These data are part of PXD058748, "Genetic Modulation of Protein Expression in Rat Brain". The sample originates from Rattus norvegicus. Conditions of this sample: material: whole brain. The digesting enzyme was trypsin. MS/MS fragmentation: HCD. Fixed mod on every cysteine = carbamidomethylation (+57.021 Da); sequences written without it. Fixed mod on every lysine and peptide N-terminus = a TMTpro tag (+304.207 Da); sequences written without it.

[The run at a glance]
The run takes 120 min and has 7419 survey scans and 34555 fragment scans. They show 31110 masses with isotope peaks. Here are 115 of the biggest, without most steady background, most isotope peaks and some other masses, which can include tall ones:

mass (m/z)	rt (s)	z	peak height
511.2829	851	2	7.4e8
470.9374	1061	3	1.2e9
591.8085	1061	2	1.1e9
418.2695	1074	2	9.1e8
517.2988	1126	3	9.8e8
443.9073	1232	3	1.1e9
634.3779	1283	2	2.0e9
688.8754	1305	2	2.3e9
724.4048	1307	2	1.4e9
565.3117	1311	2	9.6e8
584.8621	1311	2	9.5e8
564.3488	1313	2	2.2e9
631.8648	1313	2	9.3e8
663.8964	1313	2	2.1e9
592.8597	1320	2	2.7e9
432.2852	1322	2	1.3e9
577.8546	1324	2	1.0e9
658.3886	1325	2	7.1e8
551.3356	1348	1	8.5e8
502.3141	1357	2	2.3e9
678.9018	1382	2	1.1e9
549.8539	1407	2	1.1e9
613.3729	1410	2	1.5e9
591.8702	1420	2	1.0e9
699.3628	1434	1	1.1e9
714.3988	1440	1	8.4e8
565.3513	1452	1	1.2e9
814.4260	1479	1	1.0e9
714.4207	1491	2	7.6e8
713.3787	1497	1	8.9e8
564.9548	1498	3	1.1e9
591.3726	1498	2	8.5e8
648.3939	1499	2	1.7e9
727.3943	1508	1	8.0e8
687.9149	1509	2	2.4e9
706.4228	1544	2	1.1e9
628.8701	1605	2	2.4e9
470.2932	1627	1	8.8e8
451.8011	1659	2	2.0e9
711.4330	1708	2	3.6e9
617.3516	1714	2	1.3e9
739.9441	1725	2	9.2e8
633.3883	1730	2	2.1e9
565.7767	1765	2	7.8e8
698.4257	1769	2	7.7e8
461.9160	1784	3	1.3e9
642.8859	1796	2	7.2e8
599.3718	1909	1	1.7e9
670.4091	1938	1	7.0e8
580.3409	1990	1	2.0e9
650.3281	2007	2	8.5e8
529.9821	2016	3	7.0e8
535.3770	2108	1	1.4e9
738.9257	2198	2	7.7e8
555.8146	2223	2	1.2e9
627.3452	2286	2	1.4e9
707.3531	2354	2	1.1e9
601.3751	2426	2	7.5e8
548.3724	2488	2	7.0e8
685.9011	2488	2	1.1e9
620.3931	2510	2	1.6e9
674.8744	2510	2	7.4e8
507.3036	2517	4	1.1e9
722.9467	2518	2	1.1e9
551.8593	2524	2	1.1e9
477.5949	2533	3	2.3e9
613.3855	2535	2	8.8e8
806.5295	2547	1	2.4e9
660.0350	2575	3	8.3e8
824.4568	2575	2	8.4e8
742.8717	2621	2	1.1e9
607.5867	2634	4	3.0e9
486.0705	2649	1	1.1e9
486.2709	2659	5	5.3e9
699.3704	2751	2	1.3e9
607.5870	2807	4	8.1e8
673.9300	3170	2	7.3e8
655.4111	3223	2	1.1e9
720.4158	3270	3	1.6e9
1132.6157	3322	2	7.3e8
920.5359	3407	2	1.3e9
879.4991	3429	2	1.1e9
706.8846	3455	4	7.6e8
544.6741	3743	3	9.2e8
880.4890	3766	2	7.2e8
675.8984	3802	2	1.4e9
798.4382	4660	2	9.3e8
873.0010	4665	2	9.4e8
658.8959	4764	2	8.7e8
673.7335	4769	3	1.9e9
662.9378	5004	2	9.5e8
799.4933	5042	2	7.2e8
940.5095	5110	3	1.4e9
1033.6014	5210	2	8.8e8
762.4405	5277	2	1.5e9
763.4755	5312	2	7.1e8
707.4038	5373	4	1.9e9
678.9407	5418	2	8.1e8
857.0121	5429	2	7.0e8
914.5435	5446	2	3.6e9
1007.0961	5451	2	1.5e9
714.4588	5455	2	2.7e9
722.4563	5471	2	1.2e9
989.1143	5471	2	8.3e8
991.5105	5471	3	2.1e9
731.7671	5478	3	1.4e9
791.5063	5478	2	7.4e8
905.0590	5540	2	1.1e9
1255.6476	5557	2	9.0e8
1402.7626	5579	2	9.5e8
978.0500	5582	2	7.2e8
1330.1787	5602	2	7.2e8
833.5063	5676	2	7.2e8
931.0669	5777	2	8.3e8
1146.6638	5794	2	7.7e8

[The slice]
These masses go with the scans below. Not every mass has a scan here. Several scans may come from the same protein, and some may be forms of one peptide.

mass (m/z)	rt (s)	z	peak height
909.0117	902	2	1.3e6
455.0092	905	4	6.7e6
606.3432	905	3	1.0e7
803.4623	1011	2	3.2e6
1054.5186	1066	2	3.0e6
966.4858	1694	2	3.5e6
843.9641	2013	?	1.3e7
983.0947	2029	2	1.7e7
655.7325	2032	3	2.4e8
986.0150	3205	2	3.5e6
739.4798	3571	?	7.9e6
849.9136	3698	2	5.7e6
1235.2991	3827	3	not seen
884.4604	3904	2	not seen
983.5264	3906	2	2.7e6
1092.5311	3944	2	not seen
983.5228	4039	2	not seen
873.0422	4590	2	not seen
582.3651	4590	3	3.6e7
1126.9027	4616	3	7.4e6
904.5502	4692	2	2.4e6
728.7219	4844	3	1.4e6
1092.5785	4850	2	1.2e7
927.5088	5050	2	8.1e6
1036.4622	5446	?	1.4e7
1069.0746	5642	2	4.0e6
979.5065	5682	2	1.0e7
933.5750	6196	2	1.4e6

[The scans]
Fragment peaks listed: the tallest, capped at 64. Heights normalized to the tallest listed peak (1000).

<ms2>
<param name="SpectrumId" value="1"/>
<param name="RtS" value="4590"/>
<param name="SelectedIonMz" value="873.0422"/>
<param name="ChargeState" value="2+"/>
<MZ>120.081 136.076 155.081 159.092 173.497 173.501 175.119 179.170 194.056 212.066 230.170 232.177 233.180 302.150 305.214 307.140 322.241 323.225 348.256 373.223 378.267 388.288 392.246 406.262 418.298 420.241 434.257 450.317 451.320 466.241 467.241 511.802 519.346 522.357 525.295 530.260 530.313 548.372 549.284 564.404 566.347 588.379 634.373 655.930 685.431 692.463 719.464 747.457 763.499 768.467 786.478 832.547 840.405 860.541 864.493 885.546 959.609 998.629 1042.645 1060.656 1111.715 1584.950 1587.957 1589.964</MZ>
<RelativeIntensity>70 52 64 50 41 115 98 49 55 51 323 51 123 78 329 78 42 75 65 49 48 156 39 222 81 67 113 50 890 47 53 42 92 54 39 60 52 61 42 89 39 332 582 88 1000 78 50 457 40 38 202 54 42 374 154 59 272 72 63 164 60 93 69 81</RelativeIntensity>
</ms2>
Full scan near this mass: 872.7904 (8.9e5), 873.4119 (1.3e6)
Matches:
  TLDLLVTPHK - 99%
Protein: Voltage-dependent P/Q-type calcium channel subunit alpha-1A (Cacna1a, P54282)
Explained peaks:
* 451.32 = y1
* 588.38 = y2
* 685.43 = y3
* 786.48 = y4
* 885.55 = y5
* 998.63 = y6
* 1111.72 = y7
* 406.26 = b1
* 519.35 = b2
* 634.37 = b3
* 747.46 = b4
* 860.54 = b5
* 959.61 = b6
* 1060.66 = b7
* 768.47 = y4-H2O
* 1042.65 = b7-H2O
* 378.27 = a1
* 719.46 = a4
* 832.55 = a5
* 305.21 = intact tag

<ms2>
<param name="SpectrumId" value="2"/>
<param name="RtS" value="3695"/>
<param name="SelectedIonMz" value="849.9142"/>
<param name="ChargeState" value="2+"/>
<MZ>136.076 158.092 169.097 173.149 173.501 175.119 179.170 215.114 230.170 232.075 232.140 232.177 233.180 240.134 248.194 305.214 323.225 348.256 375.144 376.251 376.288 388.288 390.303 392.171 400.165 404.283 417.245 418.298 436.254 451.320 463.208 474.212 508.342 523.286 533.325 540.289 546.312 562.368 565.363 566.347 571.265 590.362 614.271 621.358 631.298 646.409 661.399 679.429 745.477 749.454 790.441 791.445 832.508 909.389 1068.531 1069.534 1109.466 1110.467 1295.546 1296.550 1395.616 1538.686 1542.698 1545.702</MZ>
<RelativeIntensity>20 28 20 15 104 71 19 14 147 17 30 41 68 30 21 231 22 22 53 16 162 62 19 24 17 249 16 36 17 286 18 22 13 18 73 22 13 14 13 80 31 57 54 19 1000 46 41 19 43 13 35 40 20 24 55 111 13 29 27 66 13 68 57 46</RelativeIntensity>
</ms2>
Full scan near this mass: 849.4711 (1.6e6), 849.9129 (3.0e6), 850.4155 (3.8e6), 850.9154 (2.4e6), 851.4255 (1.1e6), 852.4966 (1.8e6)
Matches:
  VWAEYDPAACGR - 99%
Protein: Voltage-dependent P/Q-type calcium channel subunit alpha-1A (Cacna1a, P54282) (or a close relative)
Explained peaks:
* 175.12 = y1
* 232.14 = y2
* 392.17 = y3
* 463.21 = y4
* 631.30 = y6
* 909.39 = y8
* 1109.47 = y10
* 1295.55 = y11
* 404.28 = b1
* 590.36 = b2
* 661.40 = b3
* 790.44 = b4
* 1068.53 = b6
* 158.09 = y1-NH3
* 215.11 = y2-NH3
* 375.14 = y3-NH3
* 614.27 = y6-NH3
* 376.29 = a1
* 562.37 = a2
* 169.10 = int PA
* 232.08 = int AC
* 240.13 = int PAA
* 400.17 = int PAAC
* 136.08 = immonium Y
* 305.21 = intact tag

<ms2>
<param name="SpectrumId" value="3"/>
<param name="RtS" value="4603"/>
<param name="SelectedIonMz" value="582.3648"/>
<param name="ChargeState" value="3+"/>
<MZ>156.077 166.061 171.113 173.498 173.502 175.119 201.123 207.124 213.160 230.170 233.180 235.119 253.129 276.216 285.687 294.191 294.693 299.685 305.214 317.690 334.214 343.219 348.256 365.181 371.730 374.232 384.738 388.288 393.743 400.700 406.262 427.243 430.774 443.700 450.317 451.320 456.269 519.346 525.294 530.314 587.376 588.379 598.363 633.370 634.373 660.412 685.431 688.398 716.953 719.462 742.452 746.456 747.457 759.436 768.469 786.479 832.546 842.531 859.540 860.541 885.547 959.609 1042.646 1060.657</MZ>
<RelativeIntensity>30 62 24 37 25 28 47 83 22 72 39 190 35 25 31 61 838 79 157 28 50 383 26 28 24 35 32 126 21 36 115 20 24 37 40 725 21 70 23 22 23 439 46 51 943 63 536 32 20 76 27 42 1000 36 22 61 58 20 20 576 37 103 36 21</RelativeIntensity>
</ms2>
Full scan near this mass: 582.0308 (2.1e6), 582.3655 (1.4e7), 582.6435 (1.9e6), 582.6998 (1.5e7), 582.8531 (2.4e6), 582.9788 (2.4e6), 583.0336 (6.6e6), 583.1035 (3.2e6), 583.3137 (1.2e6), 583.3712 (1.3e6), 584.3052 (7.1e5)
Same neutral mass as scan 1, in a different charge state and at about the same time. Shared peaks include scan 1's b5, b6, b7, y1, y2, y3, y4 and y5.
Matches:
  TLDLLVTPHK - 99%
Protein: Voltage-dependent P/Q-type calcium channel subunit alpha-1A (Cacna1a, P54282)
Explained peaks:
* 451.32 = y1
* 588.38 = y2
* 294.69 = y2++
* 685.43 = y3
* 343.22 = y3++
* 786.48 = y4
* 393.74 = y4++
* 885.55 = y5
* 406.26 = b1
* 519.35 = b2
* 634.37 = b3
* 747.46 = b4
* 860.54 = b5
* 959.61 = b6
* 1060.66 = b7
* 768.47 = y4-H2O
* 384.74 = y4-H2O++
* 842.53 = b5-H2O
* 1042.65 = b7-H2O
* 719.46 = a4
* 832.55 = a5
* 201.12 = int VT
* 207.12 = int PH-CO
* 213.16 = int LV
* 235.12 = int PH
* 305.21 = intact tag

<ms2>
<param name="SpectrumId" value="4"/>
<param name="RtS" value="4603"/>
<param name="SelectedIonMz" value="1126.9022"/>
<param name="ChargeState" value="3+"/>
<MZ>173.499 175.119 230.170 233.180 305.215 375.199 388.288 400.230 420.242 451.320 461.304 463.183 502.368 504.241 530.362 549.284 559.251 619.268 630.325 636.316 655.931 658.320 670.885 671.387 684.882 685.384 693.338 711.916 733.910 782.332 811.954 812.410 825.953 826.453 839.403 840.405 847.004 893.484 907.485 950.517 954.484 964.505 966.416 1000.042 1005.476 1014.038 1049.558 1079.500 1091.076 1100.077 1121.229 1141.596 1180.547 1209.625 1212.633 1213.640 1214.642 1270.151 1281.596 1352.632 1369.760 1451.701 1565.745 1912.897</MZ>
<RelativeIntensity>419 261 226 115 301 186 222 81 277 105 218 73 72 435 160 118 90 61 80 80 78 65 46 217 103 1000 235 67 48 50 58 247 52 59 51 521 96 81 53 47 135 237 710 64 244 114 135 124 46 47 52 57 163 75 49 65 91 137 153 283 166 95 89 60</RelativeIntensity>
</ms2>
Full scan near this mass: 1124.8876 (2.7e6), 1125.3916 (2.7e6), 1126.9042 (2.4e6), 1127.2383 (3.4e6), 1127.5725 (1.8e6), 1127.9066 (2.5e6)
Matches:
  DESGFPKPPSYNVATTLPSYDEAER - 99%
Protein: NEDD4 family-interacting protein 1 (Ndfip1, Q5U2S1)
Explained peaks:
* 175.12 = y1
* 375.20 = y3
* 504.24 = y4
* 619.27 = y5
* 782.33 = y6
* 966.42 = y8
* 1079.50 = y9
* 1180.55 = y10
* 1281.60 = y11
* 1352.63 = y12
* 1451.70 = y13
* 1565.75 = y14
* 1912.90 = y17
* 1005.48 = y18++
* 1270.15 = y20++
* 420.24 = b1
* 549.28 = b2
* 636.32 = b3
* 693.34 = b4
* 840.41 = b5
* 1369.76 = b7
* 685.38 = b7++
* 733.91 = b8++
* 825.95 = b10++
* 907.49 = b11++
* 964.51 = b12++
* 1014.04 = b13++
* 1049.56 = b14++
* 1100.08 = b15++
* 1091.08 = b15-H2O++
* 1141.60 = b16-H2O++
* 812.41 = a5
* 1121.23 = precursor-NH3+++
* 463.18 = int PSYD
* 502.37 = int PK-CO
* 530.36 = int PK
* 559.25 = int PPSYN
* 658.32 = int PPSYNV
* 305.22 = intact tag
* 826.45 = b10++ isotope

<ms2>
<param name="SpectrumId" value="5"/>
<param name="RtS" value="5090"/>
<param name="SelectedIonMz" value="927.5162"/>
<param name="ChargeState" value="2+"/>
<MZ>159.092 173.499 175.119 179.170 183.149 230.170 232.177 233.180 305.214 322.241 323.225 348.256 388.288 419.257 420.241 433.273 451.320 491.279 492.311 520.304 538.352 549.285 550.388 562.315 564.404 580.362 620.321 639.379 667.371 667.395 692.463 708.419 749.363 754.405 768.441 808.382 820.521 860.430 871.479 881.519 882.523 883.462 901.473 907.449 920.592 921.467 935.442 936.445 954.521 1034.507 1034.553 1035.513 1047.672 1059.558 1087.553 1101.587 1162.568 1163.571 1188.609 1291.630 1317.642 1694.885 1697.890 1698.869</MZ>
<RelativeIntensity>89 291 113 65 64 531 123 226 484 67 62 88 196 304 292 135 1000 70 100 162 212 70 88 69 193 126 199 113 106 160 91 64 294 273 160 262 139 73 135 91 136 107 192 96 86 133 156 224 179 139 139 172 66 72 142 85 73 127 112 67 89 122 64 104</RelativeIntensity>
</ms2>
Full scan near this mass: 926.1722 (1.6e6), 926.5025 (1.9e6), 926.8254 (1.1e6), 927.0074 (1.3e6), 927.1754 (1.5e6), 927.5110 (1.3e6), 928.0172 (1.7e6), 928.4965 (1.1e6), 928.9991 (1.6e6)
Matches:
  DAEEWVQQLK - 99%
Protein: Src kinase-associated phosphoprotein 2 (Skap2, Q920G0)
Explained peaks:
* 451.32 = y1
* 564.40 = y2
* 692.46 = y3
* 820.52 = y4
* 420.24 = b1
* 491.28 = b2
* 620.32 = b3
* 749.36 = b4
* 935.44 = b5
* 1034.51 = b6
* 1162.57 = b7
* 907.45 = a5
* 159.09 = immonium W
* 305.21 = intact tag
* 1035.51 = b6 isotope

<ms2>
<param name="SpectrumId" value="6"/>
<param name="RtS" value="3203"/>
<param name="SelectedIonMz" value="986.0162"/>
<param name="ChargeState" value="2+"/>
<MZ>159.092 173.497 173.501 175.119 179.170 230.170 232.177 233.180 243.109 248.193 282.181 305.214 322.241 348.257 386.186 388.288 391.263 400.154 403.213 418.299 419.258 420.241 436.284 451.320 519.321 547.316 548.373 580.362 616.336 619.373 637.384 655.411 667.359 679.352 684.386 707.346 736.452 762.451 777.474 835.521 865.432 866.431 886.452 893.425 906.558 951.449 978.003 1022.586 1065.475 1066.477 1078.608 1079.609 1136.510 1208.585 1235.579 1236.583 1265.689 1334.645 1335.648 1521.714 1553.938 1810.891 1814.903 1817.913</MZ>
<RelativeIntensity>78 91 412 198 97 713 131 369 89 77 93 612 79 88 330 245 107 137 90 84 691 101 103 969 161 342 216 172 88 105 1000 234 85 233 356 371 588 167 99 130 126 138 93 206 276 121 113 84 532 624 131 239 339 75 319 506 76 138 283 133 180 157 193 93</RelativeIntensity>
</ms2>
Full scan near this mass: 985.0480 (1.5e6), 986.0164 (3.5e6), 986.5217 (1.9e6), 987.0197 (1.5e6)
Matches:
  NQCWGDAVVGEK - 99%
Protein: Protein transport protein sec16 (Sec16a, A0A8I5ZTA3)
Explained peaks:
* 451.32 = y1
* 580.36 = y2
* 637.38 = y3
* 736.45 = y4
* 835.52 = y5
* 906.56 = y6
* 1078.61 = y8
* 419.26 = b1
* 547.32 = b2
* 707.35 = b3
* 893.43 = b4
* 1065.48 = b6
* 1136.51 = b7
* 1235.58 = b8
* 1334.65 = b9
* 619.37 = y3-H2O
* 391.26 = a1
* 519.32 = a2
* 679.35 = a3
* 865.43 = a4
* 159.09 = immonium W
* 305.21 = intact tag
* 866.43 = a4 isotope
* 1066.48 = b6 isotope

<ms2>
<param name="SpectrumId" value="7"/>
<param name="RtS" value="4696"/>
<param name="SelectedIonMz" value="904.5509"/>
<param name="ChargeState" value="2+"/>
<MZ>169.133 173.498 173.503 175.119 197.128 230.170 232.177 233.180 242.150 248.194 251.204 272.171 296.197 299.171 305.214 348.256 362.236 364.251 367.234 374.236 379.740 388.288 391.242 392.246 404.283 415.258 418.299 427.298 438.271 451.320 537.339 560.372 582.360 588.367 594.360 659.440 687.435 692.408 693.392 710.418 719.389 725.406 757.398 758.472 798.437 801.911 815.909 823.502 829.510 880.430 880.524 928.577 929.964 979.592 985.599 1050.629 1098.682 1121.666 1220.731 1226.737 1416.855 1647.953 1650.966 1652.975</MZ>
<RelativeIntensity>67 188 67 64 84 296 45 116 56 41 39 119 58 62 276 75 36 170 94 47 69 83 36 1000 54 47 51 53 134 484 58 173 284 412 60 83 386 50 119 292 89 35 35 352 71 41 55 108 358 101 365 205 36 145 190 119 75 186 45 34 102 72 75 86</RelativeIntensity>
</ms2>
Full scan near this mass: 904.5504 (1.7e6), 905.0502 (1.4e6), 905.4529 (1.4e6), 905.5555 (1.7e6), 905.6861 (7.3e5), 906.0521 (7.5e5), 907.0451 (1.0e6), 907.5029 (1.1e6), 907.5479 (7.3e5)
Matches:
  SPVVAAVGIQMK - 99%
Protein: Voltage-dependent calcium channel subunit alpha-2/delta-3 (Cacna2d3, Q8CFG5)
Explained peaks:
* 451.32 = y1
* 582.36 = y2
* 710.42 = y3
* 823.50 = y4
* 880.52 = y5
* 979.59 = y6
* 1050.63 = y7
* 1121.67 = y8
* 1220.73 = y9
* 1416.86 = y11
* 392.25 = b1
* 588.37 = b3
* 687.44 = b4
* 758.47 = b5
* 829.51 = b6
* 928.58 = b7
* 985.60 = b8
* 1098.68 = b9
* 1226.74 = b10
* 692.41 = y3-H2O
* 693.39 = y3-NH3
* 364.25 = a1
* 560.37 = a3
* 659.44 = a4
* 169.13 = int PV-CO
* 197.13 = int PV
* 242.15 = int IQ
* 296.20 = int PVV
* 299.17 = int GIQ
* 367.23 = int PVVA
* 438.27 = int PVVAA
* 537.34 = int PVVAAV
* 305.21 = intact tag

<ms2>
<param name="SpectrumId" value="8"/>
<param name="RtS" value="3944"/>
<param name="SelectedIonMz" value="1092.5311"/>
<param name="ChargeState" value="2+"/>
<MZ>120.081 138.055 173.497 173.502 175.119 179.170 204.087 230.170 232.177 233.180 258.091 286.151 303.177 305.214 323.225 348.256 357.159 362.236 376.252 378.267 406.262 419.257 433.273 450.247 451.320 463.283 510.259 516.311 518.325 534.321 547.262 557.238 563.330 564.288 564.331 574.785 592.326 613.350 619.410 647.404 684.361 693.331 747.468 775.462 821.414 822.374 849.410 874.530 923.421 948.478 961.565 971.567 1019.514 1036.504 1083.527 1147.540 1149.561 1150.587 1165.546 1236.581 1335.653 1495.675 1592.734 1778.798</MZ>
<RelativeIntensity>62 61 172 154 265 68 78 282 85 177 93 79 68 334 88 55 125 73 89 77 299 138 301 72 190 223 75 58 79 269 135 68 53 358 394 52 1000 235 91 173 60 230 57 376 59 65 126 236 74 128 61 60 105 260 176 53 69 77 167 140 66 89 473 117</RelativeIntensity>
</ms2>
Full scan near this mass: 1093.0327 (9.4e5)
Matches:
  TGEPCVAELTEENFQR - 99%
Protein: ELKS/Rab6-interacting/CAST family member 1 (Erc1, Q811U3)
Explained peaks:
* 175.12 = y1
* 303.18 = y2
* 450.25 = y3
* 564.29 = y4
* 693.33 = y5
* 822.37 = y6
* 923.42 = y7
* 1036.50 = y8
* 1165.55 = y9
* 1236.58 = y10
* 1335.65 = y11
* 1495.68 = y12
* 1592.73 = y13
* 1778.80 = y15
* 406.26 = b1
* 463.28 = b2
* 592.33 = b3
* 849.41 = b5
* 948.48 = b6
* 1019.51 = b7
* 286.15 = y2-NH3
* 547.26 = y4-NH3
* 1147.54 = y9-H2O
* 378.27 = a1
* 564.33 = a3
* 821.41 = a5
* 1083.53 = precursor-H2O++
* 258.09 = int PC
* 357.16 = int PCV
* 557.24 = int PCVAE
* 120.08 = immonium F
* 305.21 = intact tag

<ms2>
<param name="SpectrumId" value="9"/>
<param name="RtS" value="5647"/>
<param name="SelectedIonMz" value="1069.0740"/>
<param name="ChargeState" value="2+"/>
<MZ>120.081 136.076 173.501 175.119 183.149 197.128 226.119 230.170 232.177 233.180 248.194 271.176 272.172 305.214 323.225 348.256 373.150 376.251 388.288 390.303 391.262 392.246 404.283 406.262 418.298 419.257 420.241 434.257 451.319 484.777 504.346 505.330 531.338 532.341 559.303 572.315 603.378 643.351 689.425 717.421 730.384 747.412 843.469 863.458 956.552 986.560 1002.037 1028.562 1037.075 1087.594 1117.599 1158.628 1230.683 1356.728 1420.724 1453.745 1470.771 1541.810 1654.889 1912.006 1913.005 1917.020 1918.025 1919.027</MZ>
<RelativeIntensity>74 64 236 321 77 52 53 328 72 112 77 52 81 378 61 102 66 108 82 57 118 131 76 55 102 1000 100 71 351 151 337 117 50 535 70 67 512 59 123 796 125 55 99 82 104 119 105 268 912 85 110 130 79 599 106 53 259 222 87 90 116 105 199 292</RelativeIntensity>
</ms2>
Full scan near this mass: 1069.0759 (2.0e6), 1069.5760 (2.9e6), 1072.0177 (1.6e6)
Matches:
  NIANPTAMLLSASNM[+15.9949]LR - 99%
Protein: Isocitrate dehydrogenase [NAD] subunit beta, mitochondrial (Idh3B, Q68FX0)
Explained peaks:
* 175.12 = y1
* 1420.72 = y13
* 419.26 = b1
* 532.34 = b2
* 603.38 = b3
* 717.42 = b4
* 986.56 = b7
* 1117.60 = b8
* 1230.68 = b9
* 271.18 = y2-NH3
* 572.32 = y5-CH4SO
* 643.35 = y6-CH4SO
* 730.38 = y7-CH4SO
* 843.47 = y8-CH4SO
* 956.55 = y9-CH4SO
* 1087.59 = y10-CH4SO
* 1158.63 = y11-CH4SO
* 1356.73 = y13-CH4SO
* 1470.77 = y14-CH4SO
* 1541.81 = y15-CH4SO
* 1654.89 = y16-CH4SO
* 391.26 = a1
* 504.35 = a2
* 689.43 = a4
* 1037.08 = precursor-CH4SO++
* 305.21 = intact tag

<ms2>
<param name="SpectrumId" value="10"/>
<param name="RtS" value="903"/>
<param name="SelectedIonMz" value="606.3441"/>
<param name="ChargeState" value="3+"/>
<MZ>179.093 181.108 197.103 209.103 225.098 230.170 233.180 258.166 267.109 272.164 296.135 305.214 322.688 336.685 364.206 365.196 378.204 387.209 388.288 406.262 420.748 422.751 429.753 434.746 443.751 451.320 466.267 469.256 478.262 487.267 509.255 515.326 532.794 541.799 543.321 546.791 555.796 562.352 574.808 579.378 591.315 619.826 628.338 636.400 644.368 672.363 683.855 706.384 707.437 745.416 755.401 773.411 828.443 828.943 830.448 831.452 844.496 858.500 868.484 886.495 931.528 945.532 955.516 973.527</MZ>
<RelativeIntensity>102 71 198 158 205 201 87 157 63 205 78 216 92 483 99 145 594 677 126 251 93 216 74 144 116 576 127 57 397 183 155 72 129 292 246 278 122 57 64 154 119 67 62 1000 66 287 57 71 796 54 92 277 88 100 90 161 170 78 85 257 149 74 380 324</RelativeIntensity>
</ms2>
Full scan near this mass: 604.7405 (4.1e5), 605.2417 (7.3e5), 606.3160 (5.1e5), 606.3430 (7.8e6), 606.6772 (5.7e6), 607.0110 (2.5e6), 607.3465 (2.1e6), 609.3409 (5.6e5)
Matches:
  THETLSHAGQK - 99%
Protein: TPD52 like 1 (Tpd52l1, A0A8I6G8U7)
Explained peaks:
* 451.32 = y1
* 579.38 = y2
* 636.40 = y3
* 707.44 = y4
* 844.50 = y5
* 422.75 = y5++
* 931.53 = y6
* 466.27 = y6++
* 706.38 = y10++
* 406.26 = b1
* 543.32 = b2
* 272.16 = b2++
* 672.36 = b3
* 336.69 = b3++
* 773.41 = b4
* 387.21 = b4++
* 886.50 = b5
* 443.75 = b5++
* 973.53 = b6
* 487.27 = b6++
* 555.80 = b7++
* 591.32 = b8++
* 619.83 = b9++
* 683.86 = b10++
* 562.35 = y2-NH3
* 755.40 = b4-H2O
* 378.20 = b4-H2O++
* 868.48 = b5-H2O
* 434.75 = b5-H2O++
* 955.52 = b6-H2O
* 478.26 = b6-H2O++
* 546.79 = b7-H2O++
* 515.33 = a2
* 644.37 = a3
* 745.42 = a4
* 858.50 = a5
* 945.53 = a6
* 181.11 = int HA-CO
* 197.10 = int SH-CO
* 209.10 = int HA
* 225.10 = int SH
* 267.11 = int HE
* 296.14 = int SHA
* 305.21 = intact tag

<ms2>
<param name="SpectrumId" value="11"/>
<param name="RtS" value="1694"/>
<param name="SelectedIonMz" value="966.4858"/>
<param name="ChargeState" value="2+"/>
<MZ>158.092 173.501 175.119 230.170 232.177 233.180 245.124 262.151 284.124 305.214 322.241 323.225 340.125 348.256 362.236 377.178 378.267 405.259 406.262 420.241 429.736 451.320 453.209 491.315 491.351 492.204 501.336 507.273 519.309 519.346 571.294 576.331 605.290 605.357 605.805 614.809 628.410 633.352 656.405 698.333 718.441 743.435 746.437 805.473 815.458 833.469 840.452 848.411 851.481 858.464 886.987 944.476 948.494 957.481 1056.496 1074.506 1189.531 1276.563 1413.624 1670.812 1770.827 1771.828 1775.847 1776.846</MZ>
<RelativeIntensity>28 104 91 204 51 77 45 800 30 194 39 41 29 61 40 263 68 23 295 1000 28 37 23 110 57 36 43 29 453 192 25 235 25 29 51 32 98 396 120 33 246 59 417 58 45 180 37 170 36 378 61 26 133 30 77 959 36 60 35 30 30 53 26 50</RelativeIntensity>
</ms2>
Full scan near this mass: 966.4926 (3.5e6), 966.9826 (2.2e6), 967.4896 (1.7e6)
Matches:
  TLHSDPEGSVIDDSR - 99%
Protein: AH receptor-interacting protein (Aip, Q5FWY5)
Explained peaks:
* 175.12 = y1
* 262.15 = y2
* 377.18 = y3
* 492.20 = y4
* 605.29 = y5
* 848.41 = y8
* 1074.51 = y10
* 1189.53 = y11
* 1276.56 = y12
* 1413.62 = y13
* 406.26 = b1
* 519.35 = b2
* 656.41 = b3
* 743.44 = b4
* 858.46 = b5
* 571.29 = b8++
* 614.81 = b9++
* 1670.81 = b13
* 158.09 = y1-NH3
* 245.12 = y2-NH3
* 1056.50 = y10-H2O
* 501.34 = b2-H2O
* 840.45 = b5-H2O
* 605.81 = b9-H2O++
* 378.27 = a1
* 491.35 = a2
* 628.41 = a3
* 957.48 = precursor-H2O++
* 284.12 = int PEG
* 340.13 = int HSD
* 453.21 = int LHSD
* 305.21 = intact tag

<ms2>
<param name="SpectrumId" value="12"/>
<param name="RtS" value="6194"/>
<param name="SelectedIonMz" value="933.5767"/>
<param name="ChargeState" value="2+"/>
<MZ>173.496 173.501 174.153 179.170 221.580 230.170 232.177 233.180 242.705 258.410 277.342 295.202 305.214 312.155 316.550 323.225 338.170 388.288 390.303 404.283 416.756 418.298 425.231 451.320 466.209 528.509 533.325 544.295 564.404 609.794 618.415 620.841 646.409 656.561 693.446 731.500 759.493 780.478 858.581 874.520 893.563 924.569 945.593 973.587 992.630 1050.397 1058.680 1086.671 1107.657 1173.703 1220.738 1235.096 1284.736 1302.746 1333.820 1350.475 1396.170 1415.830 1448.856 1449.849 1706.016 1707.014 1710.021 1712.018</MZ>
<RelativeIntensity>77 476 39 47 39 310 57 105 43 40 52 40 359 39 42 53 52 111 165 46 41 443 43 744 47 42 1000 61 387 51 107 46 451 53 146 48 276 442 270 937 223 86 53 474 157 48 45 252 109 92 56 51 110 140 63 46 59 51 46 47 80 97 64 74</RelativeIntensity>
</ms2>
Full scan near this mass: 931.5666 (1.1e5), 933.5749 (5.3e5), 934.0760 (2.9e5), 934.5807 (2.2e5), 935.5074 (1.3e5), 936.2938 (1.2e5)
Matches:
  LDILDVLSEIK - 99%
Protein: Adenylosuccinate synthetase (Adss1, A0A8I6G9X7)
Explained peaks:
* 451.32 = y1
* 564.40 = y2
* 693.45 = y3
* 780.48 = y4
* 893.56 = y5
* 992.63 = y6
* 1107.66 = y7
* 1220.74 = y8
* 1333.82 = y9
* 1448.86 = y10
* 418.30 = b1
* 533.33 = b2
* 646.41 = b3
* 759.49 = b4
* 874.52 = b5
* 973.59 = b6
* 1086.67 = b7
* 1173.70 = b8
* 1302.75 = b9
* 1415.83 = b10
* 1284.74 = b9-H2O
* 390.30 = a1
* 618.42 = a3
* 731.50 = a4
* 945.59 = a6
* 1058.68 = a7
* 924.57 = precursor-H2O++
* 305.21 = intact tag
* 1449.85 = y10 isotope

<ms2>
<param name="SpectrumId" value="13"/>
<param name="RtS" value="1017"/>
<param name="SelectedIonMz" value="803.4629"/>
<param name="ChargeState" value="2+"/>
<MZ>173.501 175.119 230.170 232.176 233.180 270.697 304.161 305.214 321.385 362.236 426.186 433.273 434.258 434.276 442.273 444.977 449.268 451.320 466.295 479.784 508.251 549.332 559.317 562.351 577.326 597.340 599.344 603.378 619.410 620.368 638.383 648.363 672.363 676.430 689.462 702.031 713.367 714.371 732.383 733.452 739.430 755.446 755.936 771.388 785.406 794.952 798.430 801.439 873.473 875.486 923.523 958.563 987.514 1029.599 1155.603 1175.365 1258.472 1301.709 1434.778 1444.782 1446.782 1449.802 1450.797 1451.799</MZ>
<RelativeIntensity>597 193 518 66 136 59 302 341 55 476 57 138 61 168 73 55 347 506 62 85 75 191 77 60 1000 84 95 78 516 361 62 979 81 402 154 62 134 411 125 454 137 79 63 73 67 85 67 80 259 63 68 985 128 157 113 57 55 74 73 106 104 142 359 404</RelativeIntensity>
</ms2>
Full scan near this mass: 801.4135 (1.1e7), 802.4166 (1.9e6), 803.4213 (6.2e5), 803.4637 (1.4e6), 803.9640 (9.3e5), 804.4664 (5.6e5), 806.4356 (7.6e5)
Matches:
  GSQAPQGGPAK - 99%
Protein: Calcium/calmodulin-dependent protein kinase kinase 1 (Camkk1, P97756)
Explained peaks:
* 451.32 = y1
* 619.41 = y3
* 676.43 = y4
* 733.45 = y5
* 958.56 = y7
* 479.78 = y7++
* 1029.60 = y8
* 362.24 = b1
* 449.27 = b2
* 577.33 = b3
* 648.36 = b4
* 873.47 = b6
* 987.51 = b8
* 1155.60 = b10
* 559.32 = b3-H2O
* 549.33 = a3
* 620.37 = a4
* 794.95 = precursor-NH3++
* 508.25 = int PQGGPA
* 305.21 = intact tag

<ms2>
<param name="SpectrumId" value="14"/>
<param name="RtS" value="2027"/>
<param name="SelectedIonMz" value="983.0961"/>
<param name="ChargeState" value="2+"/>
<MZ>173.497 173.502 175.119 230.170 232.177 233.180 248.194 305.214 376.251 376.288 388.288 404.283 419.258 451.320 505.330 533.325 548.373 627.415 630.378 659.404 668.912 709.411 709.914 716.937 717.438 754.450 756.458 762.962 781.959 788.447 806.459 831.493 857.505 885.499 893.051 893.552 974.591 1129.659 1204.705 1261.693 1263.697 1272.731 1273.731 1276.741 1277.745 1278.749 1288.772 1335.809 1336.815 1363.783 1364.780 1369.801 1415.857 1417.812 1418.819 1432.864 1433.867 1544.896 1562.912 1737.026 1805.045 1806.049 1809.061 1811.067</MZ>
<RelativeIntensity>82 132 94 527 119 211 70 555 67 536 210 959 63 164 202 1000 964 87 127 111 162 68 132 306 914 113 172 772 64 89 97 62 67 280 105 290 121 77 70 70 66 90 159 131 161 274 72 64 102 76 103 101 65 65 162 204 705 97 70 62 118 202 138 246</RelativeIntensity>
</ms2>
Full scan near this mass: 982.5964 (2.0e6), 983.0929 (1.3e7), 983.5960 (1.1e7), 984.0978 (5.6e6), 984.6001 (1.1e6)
Matches:
  VEPPKEEPK - 99%
Protein: Heat shock 70 kDa protein 4 (Hspa4, O88600)
Explained peaks:
* 451.32 = y1
* 548.37 = y2
* 806.46 = y4
* 1335.81 = y6
* 1432.86 = y7
* 716.94 = y7++
* 404.28 = b1
* 533.33 = b2
* 630.38 = b3
* 1288.77 = b6
* 1417.81 = b7
* 709.41 = b7++
* 659.40 = y3-H2O
* 788.45 = y4-H2O
* 376.29 = a1
* 505.33 = a2
* 974.59 = precursor-NH3++
* 627.42 = int PPK
* 756.46 = int EPPK
* 885.50 = int PPKEE
* 305.21 = intact tag
* 1336.82 = y6 isotope

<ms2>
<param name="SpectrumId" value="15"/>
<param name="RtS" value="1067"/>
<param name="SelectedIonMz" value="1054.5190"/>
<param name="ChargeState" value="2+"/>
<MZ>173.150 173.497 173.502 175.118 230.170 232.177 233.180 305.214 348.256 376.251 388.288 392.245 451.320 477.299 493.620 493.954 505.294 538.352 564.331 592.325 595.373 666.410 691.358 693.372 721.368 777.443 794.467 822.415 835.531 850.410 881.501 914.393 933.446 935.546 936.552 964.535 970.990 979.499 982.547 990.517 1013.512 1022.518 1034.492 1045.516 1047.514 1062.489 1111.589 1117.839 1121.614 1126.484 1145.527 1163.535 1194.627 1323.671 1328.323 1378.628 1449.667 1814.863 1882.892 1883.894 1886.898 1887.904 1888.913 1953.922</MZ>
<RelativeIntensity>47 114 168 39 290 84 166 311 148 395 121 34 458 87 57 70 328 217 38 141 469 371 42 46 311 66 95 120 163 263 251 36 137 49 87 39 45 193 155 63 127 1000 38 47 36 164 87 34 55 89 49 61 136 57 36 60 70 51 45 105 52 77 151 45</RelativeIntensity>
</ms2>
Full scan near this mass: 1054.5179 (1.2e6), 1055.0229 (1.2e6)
Matches:
  AESEEM[+15.9949]ETSQAGSK - 99%
Protein: Heat shock 70 kDa protein 4 (Hspa4, O88600)
Explained peaks:
* 451.32 = y1
* 538.35 = y2
* 595.37 = y3
* 666.41 = y4
* 794.47 = y5
* 881.50 = y6
* 982.55 = y7
* 1111.59 = y8
* 376.25 = b1
* 505.29 = b2
* 592.33 = b3
* 721.37 = b4
* 850.41 = b5
* 1126.48 = b7
* 777.44 = y5-NH3
* 964.54 = y7-H2O
* 1194.63 = y9-CH4SO
* 1323.67 = y10-CH4SO
* 933.45 = b6-CH4SO
* 1062.49 = b7-CH4SO
* 1163.54 = b8-CH4SO
* 1378.63 = b10-CH4SO
* 1449.67 = b11-CH4SO
* 348.26 = a1
* 477.30 = a2
* 564.33 = a3
* 693.37 = a4
* 822.42 = a5
* 1022.52 = precursor-CH4SO++
* 1045.52 = precursor-H2O++
* 305.21 = intact tag

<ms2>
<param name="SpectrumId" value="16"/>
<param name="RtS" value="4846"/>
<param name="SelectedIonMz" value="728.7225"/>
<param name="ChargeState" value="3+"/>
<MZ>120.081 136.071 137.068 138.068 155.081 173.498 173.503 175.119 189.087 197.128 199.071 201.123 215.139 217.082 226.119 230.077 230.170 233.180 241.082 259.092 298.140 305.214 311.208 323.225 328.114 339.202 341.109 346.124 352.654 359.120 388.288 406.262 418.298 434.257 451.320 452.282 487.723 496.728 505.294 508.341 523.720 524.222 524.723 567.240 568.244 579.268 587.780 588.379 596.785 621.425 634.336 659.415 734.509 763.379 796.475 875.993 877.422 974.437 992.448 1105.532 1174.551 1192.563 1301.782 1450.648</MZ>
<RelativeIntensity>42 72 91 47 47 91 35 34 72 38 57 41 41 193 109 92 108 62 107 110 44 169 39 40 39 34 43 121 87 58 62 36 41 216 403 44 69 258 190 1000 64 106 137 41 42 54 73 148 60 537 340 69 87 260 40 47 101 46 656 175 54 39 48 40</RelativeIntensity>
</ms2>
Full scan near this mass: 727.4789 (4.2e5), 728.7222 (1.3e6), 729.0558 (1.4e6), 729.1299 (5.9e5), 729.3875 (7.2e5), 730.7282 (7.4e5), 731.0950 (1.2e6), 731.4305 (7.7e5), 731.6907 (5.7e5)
Matches:
  EAEENDLSEEILGK - 99%
Protein: Disks large-associated protein 2 (Dlgap2, P97837)
Explained peaks:
* 451.32 = y1
* 508.34 = y2
* 621.43 = y3
* 734.51 = y4
* 434.26 = b1
* 505.29 = b2
* 634.34 = b3
* 763.38 = b4
* 877.42 = b5
* 992.45 = b6
* 1105.53 = b7
* 1192.56 = b8
* 1450.65 = b10
* 974.44 = b6-H2O
* 1174.55 = b8-H2O
* 406.26 = a1
* 189.09 = int SE-CO
* 199.07 = int SE-H2O
* 201.12 = int LS
* 217.08 = int SE
* 230.08 = int ND
* 241.08 = int EE-H2O
* 259.09 = int EE
* 328.11 = int SEE-H2O
* 341.11 = int END-H2O
* 346.12 = int SEE
* 359.12 = int END
* 305.21 = intact tag

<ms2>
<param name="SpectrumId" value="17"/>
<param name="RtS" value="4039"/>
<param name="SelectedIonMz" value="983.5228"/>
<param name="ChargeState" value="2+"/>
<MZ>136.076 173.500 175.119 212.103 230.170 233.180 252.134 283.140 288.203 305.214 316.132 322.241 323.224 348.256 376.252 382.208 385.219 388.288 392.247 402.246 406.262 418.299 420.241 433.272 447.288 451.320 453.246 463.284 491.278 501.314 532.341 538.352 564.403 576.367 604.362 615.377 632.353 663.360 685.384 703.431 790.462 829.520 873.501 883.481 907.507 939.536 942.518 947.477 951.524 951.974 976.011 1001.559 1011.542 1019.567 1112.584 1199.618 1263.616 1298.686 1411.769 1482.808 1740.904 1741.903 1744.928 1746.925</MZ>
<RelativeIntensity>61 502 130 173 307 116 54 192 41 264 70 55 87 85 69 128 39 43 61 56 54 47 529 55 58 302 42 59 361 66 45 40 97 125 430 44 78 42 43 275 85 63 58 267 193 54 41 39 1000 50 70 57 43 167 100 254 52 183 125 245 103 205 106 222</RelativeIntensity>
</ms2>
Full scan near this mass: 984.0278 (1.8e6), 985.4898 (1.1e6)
Matches:
  DAIVSTQPAM[+15.9949]MVNLR - 90%
  DAIVSTQPAMM[+15.9949]VNLR - 5%
Protein: C2CD2-like (C2cd2l, F7EUW3)
Explained peaks (first sequence):
* 175.12 = y1
* 288.20 = y2
* 402.25 = y3
* 501.31 = y4
* 632.35 = y5
* 947.48 = y8
* 1263.62 = y11
* 420.24 = b1
* 491.28 = b2
* 604.36 = b3
* 703.43 = b4
* 790.46 = b5
* 1019.57 = b7
* 385.22 = y3-NH3
* 883.48 = y8-CH4SO
* 1011.54 = y9-CH4SO
* 1112.58 = y10-CH4SO
* 1199.62 = y11-CH4SO
* 1298.69 = y12-CH4SO
* 1411.77 = y13-CH4SO
* 1482.81 = y14-CH4SO
* 873.50 = b6-H2O
* 1001.56 = b7-H2O
* 392.25 = a1
* 463.28 = a2
* 576.37 = a3
* 951.52 = precursor-CH4SO++
* 316.13 = int PAM[+15.9949]
* 305.21 = intact tag

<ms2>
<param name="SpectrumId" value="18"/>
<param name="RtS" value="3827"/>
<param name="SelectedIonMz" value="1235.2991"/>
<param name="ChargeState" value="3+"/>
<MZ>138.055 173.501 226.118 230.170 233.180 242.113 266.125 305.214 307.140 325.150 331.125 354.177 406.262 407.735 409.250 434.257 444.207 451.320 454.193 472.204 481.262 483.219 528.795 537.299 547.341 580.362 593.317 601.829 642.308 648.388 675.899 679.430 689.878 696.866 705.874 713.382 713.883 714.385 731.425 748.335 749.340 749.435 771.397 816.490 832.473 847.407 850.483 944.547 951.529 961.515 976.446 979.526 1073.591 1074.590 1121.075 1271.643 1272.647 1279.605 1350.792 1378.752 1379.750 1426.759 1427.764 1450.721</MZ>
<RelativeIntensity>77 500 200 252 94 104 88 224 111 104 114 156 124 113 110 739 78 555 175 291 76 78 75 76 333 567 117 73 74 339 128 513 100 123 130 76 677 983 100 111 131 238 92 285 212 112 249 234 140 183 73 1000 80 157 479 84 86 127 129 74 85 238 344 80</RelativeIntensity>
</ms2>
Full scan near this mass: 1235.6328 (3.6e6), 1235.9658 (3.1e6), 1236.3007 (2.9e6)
Matches:
  EITTTEPGSTEIGVSDQLDPQQEGAHVEK - 99%
Protein: Golgi brefeldin A resistant guanine nucleotide exchange factor 1 (Gbf1, F1M8X9)
Explained peaks:
* 451.32 = y1
* 580.36 = y2
* 679.43 = y3
* 816.49 = y4
* 944.55 = y6
* 1073.59 = y7
* 537.30 = y7++
* 1426.76 = y10
* 713.88 = y10++
* 771.40 = y11++
* 434.26 = b1
* 547.34 = b2
* 648.39 = b3
* 749.44 = b4
* 850.48 = b5
* 979.53 = b6
* 1450.72 = b11
* 731.43 = b4-H2O
* 832.47 = b5-H2O
* 961.52 = b6-H2O
* 406.26 = a1
* 951.53 = a6
* 226.12 = int PQ
* 242.11 = int PGS
* 266.13 = int GAH
* 331.13 = int SDQ
* 354.18 = int PQQ
* 444.21 = int SDQL
* 472.20 = int DQLD
* 483.22 = int PQQE
* 305.21 = intact tag
* 714.39 = y10++ isotope
* 1427.76 = y10 isotope

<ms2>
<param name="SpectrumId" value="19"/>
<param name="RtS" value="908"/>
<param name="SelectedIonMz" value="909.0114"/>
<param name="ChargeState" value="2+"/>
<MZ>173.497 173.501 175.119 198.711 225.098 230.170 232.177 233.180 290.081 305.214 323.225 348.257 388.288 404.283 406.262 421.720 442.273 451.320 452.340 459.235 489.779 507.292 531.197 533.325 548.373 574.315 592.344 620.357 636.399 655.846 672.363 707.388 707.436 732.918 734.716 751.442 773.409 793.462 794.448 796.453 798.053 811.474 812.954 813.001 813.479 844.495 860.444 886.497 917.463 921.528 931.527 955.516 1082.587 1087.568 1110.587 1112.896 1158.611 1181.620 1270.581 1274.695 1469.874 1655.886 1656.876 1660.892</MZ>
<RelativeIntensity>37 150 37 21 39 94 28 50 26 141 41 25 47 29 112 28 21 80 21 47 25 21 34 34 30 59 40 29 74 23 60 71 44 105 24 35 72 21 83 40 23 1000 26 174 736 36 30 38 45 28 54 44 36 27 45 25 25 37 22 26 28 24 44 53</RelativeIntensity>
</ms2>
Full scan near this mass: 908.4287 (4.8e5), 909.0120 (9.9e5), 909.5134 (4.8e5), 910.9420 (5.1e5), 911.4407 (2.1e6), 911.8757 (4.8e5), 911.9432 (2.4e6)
Same neutral mass as scan 10, at another charge and at about the same time. Recurring here: that scan's b3, b4, b5, y1, y3, y4, y5 and y6.
Matches:
  THETLSHAGQK - 99%
Protein: TPD52 like 1 (Tpd52l1, A0A8I6G8U7)
Explained peaks:
* 451.32 = y1
* 636.40 = y3
* 707.44 = y4
* 844.50 = y5
* 931.53 = y6
* 1274.70 = y9
* 406.26 = b1
* 672.36 = b3
* 773.41 = b4
* 886.50 = b5
* 1110.59 = b7
* 1181.62 = b8
* 955.52 = b6-H2O
* 1082.59 = a7
* 305.21 = intact tag

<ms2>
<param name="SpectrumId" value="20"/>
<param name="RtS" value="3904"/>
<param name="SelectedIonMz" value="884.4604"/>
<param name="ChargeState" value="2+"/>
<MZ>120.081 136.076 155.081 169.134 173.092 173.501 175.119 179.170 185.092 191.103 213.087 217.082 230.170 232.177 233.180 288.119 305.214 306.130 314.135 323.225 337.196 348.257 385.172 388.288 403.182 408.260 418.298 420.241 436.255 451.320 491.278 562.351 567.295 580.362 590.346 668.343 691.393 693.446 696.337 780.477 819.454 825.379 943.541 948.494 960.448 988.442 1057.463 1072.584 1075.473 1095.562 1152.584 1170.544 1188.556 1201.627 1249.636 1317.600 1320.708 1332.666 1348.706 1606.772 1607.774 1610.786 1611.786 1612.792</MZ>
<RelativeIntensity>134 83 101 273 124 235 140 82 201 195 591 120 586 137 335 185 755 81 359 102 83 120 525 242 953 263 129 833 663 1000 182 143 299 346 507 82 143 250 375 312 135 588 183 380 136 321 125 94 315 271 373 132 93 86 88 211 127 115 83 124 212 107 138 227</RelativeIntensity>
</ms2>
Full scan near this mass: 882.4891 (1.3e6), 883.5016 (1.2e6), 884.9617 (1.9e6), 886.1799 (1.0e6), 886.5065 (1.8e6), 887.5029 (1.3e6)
Matches:
  MMEEYSLEK - 99%
Protein: Voltage-dependent P/Q-type calcium channel subunit alpha-1A (Cacna1a, P54282)
Explained peaks:
* 451.32 = y1
* 580.36 = y2
* 693.45 = y3
* 780.48 = y4
* 943.54 = y5
* 1072.58 = y6
* 1201.63 = y7
* 1332.67 = y8
* 436.26 = b1
* 567.30 = b2
* 696.34 = b3
* 825.38 = b4
* 988.44 = b5
* 1075.47 = b6
* 1188.56 = b7
* 1317.60 = b8
* 562.35 = y2-H2O
* 1057.46 = b6-H2O
* 1170.54 = b7-H2O
* 408.26 = a1
* 668.34 = a3
* 960.45 = a5
* 136.08 = immonium Y
* 305.21 = intact tag

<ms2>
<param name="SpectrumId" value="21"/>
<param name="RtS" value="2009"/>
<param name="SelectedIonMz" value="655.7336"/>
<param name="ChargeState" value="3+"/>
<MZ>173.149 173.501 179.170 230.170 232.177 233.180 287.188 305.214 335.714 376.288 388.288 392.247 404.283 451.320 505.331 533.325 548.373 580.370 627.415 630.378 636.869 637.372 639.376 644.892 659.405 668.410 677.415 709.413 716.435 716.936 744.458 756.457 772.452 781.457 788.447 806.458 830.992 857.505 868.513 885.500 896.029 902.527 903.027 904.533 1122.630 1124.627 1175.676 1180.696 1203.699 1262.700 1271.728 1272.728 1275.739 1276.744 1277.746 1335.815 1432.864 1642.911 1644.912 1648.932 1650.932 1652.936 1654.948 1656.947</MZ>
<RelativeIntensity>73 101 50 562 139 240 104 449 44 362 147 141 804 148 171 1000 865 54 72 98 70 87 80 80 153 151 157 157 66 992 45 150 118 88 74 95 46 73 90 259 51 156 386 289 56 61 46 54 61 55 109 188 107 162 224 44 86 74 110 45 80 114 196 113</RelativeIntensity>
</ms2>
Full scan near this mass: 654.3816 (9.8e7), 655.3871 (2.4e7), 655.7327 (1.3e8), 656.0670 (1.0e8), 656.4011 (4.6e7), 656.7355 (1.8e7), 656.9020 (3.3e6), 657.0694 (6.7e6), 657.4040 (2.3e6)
The same neutral mass as scan 14, in a different charge state and at about the same time. The peaks in common include that scan's b3, b7++, y1, y2, y4, y6, y7 and y7++.
Matches:
  VEPPKEEPK - 99%
Protein: Heat shock 70 kDa protein 4 (Hspa4, O88600)
Explained peaks:
* 451.32 = y1
* 548.37 = y2
* 677.42 = y3
* 806.46 = y4
* 1335.82 = y6
* 668.41 = y6++
* 1432.86 = y7
* 716.94 = y7++
* 781.46 = y8++
* 404.28 = b1
* 533.33 = b2
* 630.38 = b3
* 580.37 = b5++
* 644.89 = b6++
* 709.41 = b7++
* 659.41 = y3-H2O
* 788.45 = y4-H2O
* 772.45 = y8-H2O++
* 376.29 = a1
* 505.33 = a2
* 627.42 = int PPK
* 756.46 = int EPPK
* 885.50 = int PPKEE
* 305.21 = intact tag

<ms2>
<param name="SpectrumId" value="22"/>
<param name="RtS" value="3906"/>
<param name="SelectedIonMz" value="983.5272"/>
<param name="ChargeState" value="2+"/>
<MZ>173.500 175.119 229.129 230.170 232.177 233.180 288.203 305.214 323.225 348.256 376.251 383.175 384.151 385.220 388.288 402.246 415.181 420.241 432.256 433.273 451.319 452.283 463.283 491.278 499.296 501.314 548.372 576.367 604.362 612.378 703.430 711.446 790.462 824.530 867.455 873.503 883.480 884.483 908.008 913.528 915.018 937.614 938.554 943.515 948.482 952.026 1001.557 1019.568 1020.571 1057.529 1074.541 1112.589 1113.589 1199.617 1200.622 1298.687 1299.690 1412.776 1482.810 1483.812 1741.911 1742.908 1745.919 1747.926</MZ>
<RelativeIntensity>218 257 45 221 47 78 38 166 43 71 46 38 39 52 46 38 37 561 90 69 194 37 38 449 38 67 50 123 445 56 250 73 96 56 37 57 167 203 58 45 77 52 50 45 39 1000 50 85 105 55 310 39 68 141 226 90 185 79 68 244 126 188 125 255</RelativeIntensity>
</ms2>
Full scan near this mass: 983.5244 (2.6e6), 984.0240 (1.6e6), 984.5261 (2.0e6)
Same precursor as scan 17, but 2 min earlier. The peaks in common include scan 17's b3, b4, b5, b7, y1, y2, y3 and y4.
Matches:
  DAIVSTQPAM[+15.9949]MVNLR - 55%
  DAIVSTQPAMM[+15.9949]VNLR - 40%
Protein: C2CD2-like (C2cd2l, F7EUW3)
Explained peaks (first sequence):
* 175.12 = y1
* 288.20 = y2
* 402.25 = y3
* 501.31 = y4
* 420.24 = b1
* 491.28 = b2
* 604.36 = b3
* 703.43 = b4
* 790.46 = b5
* 1019.57 = b7
* 385.22 = y3-NH3
* 883.48 = y8-CH4SO
* 1112.59 = y10-CH4SO
* 1199.62 = y11-CH4SO
* 1298.69 = y12-CH4SO
* 1482.81 = y14-CH4SO
* 873.50 = b6-H2O
* 1001.56 = b7-H2O
* 463.28 = a2
* 576.37 = a3
* 305.21 = intact tag
* 1020.57 = b7 isotope

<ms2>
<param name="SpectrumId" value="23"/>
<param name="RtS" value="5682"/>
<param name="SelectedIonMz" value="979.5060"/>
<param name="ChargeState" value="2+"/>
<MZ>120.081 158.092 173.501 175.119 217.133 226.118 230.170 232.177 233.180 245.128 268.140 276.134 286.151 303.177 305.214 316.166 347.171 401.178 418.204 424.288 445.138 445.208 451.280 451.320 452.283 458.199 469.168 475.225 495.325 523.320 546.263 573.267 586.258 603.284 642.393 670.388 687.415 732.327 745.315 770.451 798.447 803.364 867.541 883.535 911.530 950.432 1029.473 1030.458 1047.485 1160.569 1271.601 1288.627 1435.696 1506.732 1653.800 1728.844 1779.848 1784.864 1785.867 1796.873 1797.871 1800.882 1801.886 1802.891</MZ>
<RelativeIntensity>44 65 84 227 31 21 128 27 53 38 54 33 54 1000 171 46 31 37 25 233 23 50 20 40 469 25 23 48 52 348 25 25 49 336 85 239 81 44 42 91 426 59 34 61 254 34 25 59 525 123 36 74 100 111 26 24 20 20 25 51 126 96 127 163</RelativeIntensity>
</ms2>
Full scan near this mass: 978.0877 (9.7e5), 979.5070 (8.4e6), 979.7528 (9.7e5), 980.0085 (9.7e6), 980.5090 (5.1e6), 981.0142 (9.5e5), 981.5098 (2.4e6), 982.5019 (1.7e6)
Matches:
  FAFQLPFAEGAGDGAR - 99%
Protein: Protein phosphatase 1, regulatory subunit 3F (Ppp1r3f, A0A8I6AHW4)
Explained peaks:
* 175.12 = y1
* 303.18 = y3
* 418.20 = y4
* 475.23 = y5
* 546.26 = y6
* 603.28 = y7
* 732.33 = y8
* 803.36 = y9
* 950.43 = y10
* 1047.49 = y11
* 1160.57 = y12
* 1288.63 = y13
* 1435.70 = y14
* 1506.73 = y15
* 452.28 = b1
* 523.32 = b2
* 670.39 = b3
* 798.45 = b4
* 911.53 = b5
* 158.09 = y1-NH3
* 286.15 = y3-NH3
* 401.18 = y4-NH3
* 458.20 = y5-NH3
* 586.26 = y7-NH3
* 1029.47 = y11-H2O
* 1030.46 = y11-NH3
* 1271.60 = y13-NH3
* 424.29 = a1
* 495.33 = a2
* 642.39 = a3
* 770.45 = a4
* 883.54 = a5
* 217.13 = int PF-CO
* 245.13 = int PF
* 276.13 = int FQ
* 316.17 = int PFA
* 347.17 = int AFQ
* 445.21 = int PFAE
* 573.27 = int PFAEGA
* 120.08 = immonium F
* 305.21 = intact tag

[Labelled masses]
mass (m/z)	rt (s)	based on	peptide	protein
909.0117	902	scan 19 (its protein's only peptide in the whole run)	THETLSHAGQK	Tpd52l1 (rests on one peptide)
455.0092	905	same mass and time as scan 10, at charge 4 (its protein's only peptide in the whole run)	THETLSHAGQK	Tpd52l1 (rests on one peptide)
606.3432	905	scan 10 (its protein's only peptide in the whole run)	THETLSHAGQK	Tpd52l1 (rests on one peptide)
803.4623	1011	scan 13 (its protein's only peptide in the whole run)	GSQAPQGGPAK	Camkk1 (rests on one peptide)
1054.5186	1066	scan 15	AESEEM[+15.9949]ETSQAGSK	Hspa4
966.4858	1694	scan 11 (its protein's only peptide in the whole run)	TLHSDPEGSVIDDSR	Aip (rests on one peptide)
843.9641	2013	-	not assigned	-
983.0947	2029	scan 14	VEPPKEEPK	Hspa4
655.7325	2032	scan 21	VEPPKEEPK	Hspa4
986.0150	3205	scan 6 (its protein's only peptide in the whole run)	NQCWGDAVVGEK	Sec16a (rests on one peptide)
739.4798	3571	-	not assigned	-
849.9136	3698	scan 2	VWAEYDPAACGR	Cacna1a (or a close relative)
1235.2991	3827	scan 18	EITTTEPGSTEIGVSDQLDPQQEGAHVEK	Gbf1
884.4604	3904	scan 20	MMEEYSLEK	Cacna1a
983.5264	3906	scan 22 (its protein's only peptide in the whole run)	DAIVSTQPAM[+15.9949]MVNLR (site uncertain)	C2cd2l (rests on one peptide)
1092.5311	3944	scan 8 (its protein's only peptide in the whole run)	TGEPCVAELTEENFQR	Erc1 (rests on one peptide)
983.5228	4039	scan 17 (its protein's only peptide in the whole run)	DAIVSTQPAM[+15.9949]MVNLR (site uncertain)	C2cd2l (rests on one peptide)
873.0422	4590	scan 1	TLDLLVTPHK	Cacna1a
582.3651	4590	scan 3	TLDLLVTPHK	Cacna1a
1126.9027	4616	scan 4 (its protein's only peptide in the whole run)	DESGFPKPPSYNVATTLPSYDEAER	Ndfip1 (rests on one peptide)
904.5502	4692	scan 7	SPVVAAVGIQMK	Cacna2d3
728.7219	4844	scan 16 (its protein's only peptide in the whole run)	EAEENDLSEEILGK	Dlgap2 (rests on one peptide)
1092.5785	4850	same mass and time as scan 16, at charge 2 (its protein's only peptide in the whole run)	EAEENDLSEEILGK	Dlgap2 (rests on one peptide)
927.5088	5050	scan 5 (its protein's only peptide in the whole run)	DAEEWVQQLK	Skap2 (rests on one peptide)
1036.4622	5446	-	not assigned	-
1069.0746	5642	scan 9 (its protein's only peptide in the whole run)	NIANPTAMLLSASNM[+15.9949]LR	Idh3B (rests on one peptide)
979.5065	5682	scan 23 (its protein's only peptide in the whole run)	FAFQLPFAEGAGDGAR	Ppp1r3f (rests on one peptide)
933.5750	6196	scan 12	LDILDVLSEIK	Adss1

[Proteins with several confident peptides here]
- Scans 1, 2, 3 and 20: 3 peptides of Voltage-dependent P/Q-type calcium channel subunit alpha-1A (Cacna1a, P54282). These scans cover residues 1472-1480, 1786-1797 and 1889-1898 of its 2212 residues. 1 of the peptides could also come from a close relative.
- Scans 14, 15 and 21: 2 peptides of Heat shock 70 kDa protein 4 (Hspa4, O88600). These scans cover residues 544-557 and 790-798 of its 840 residues.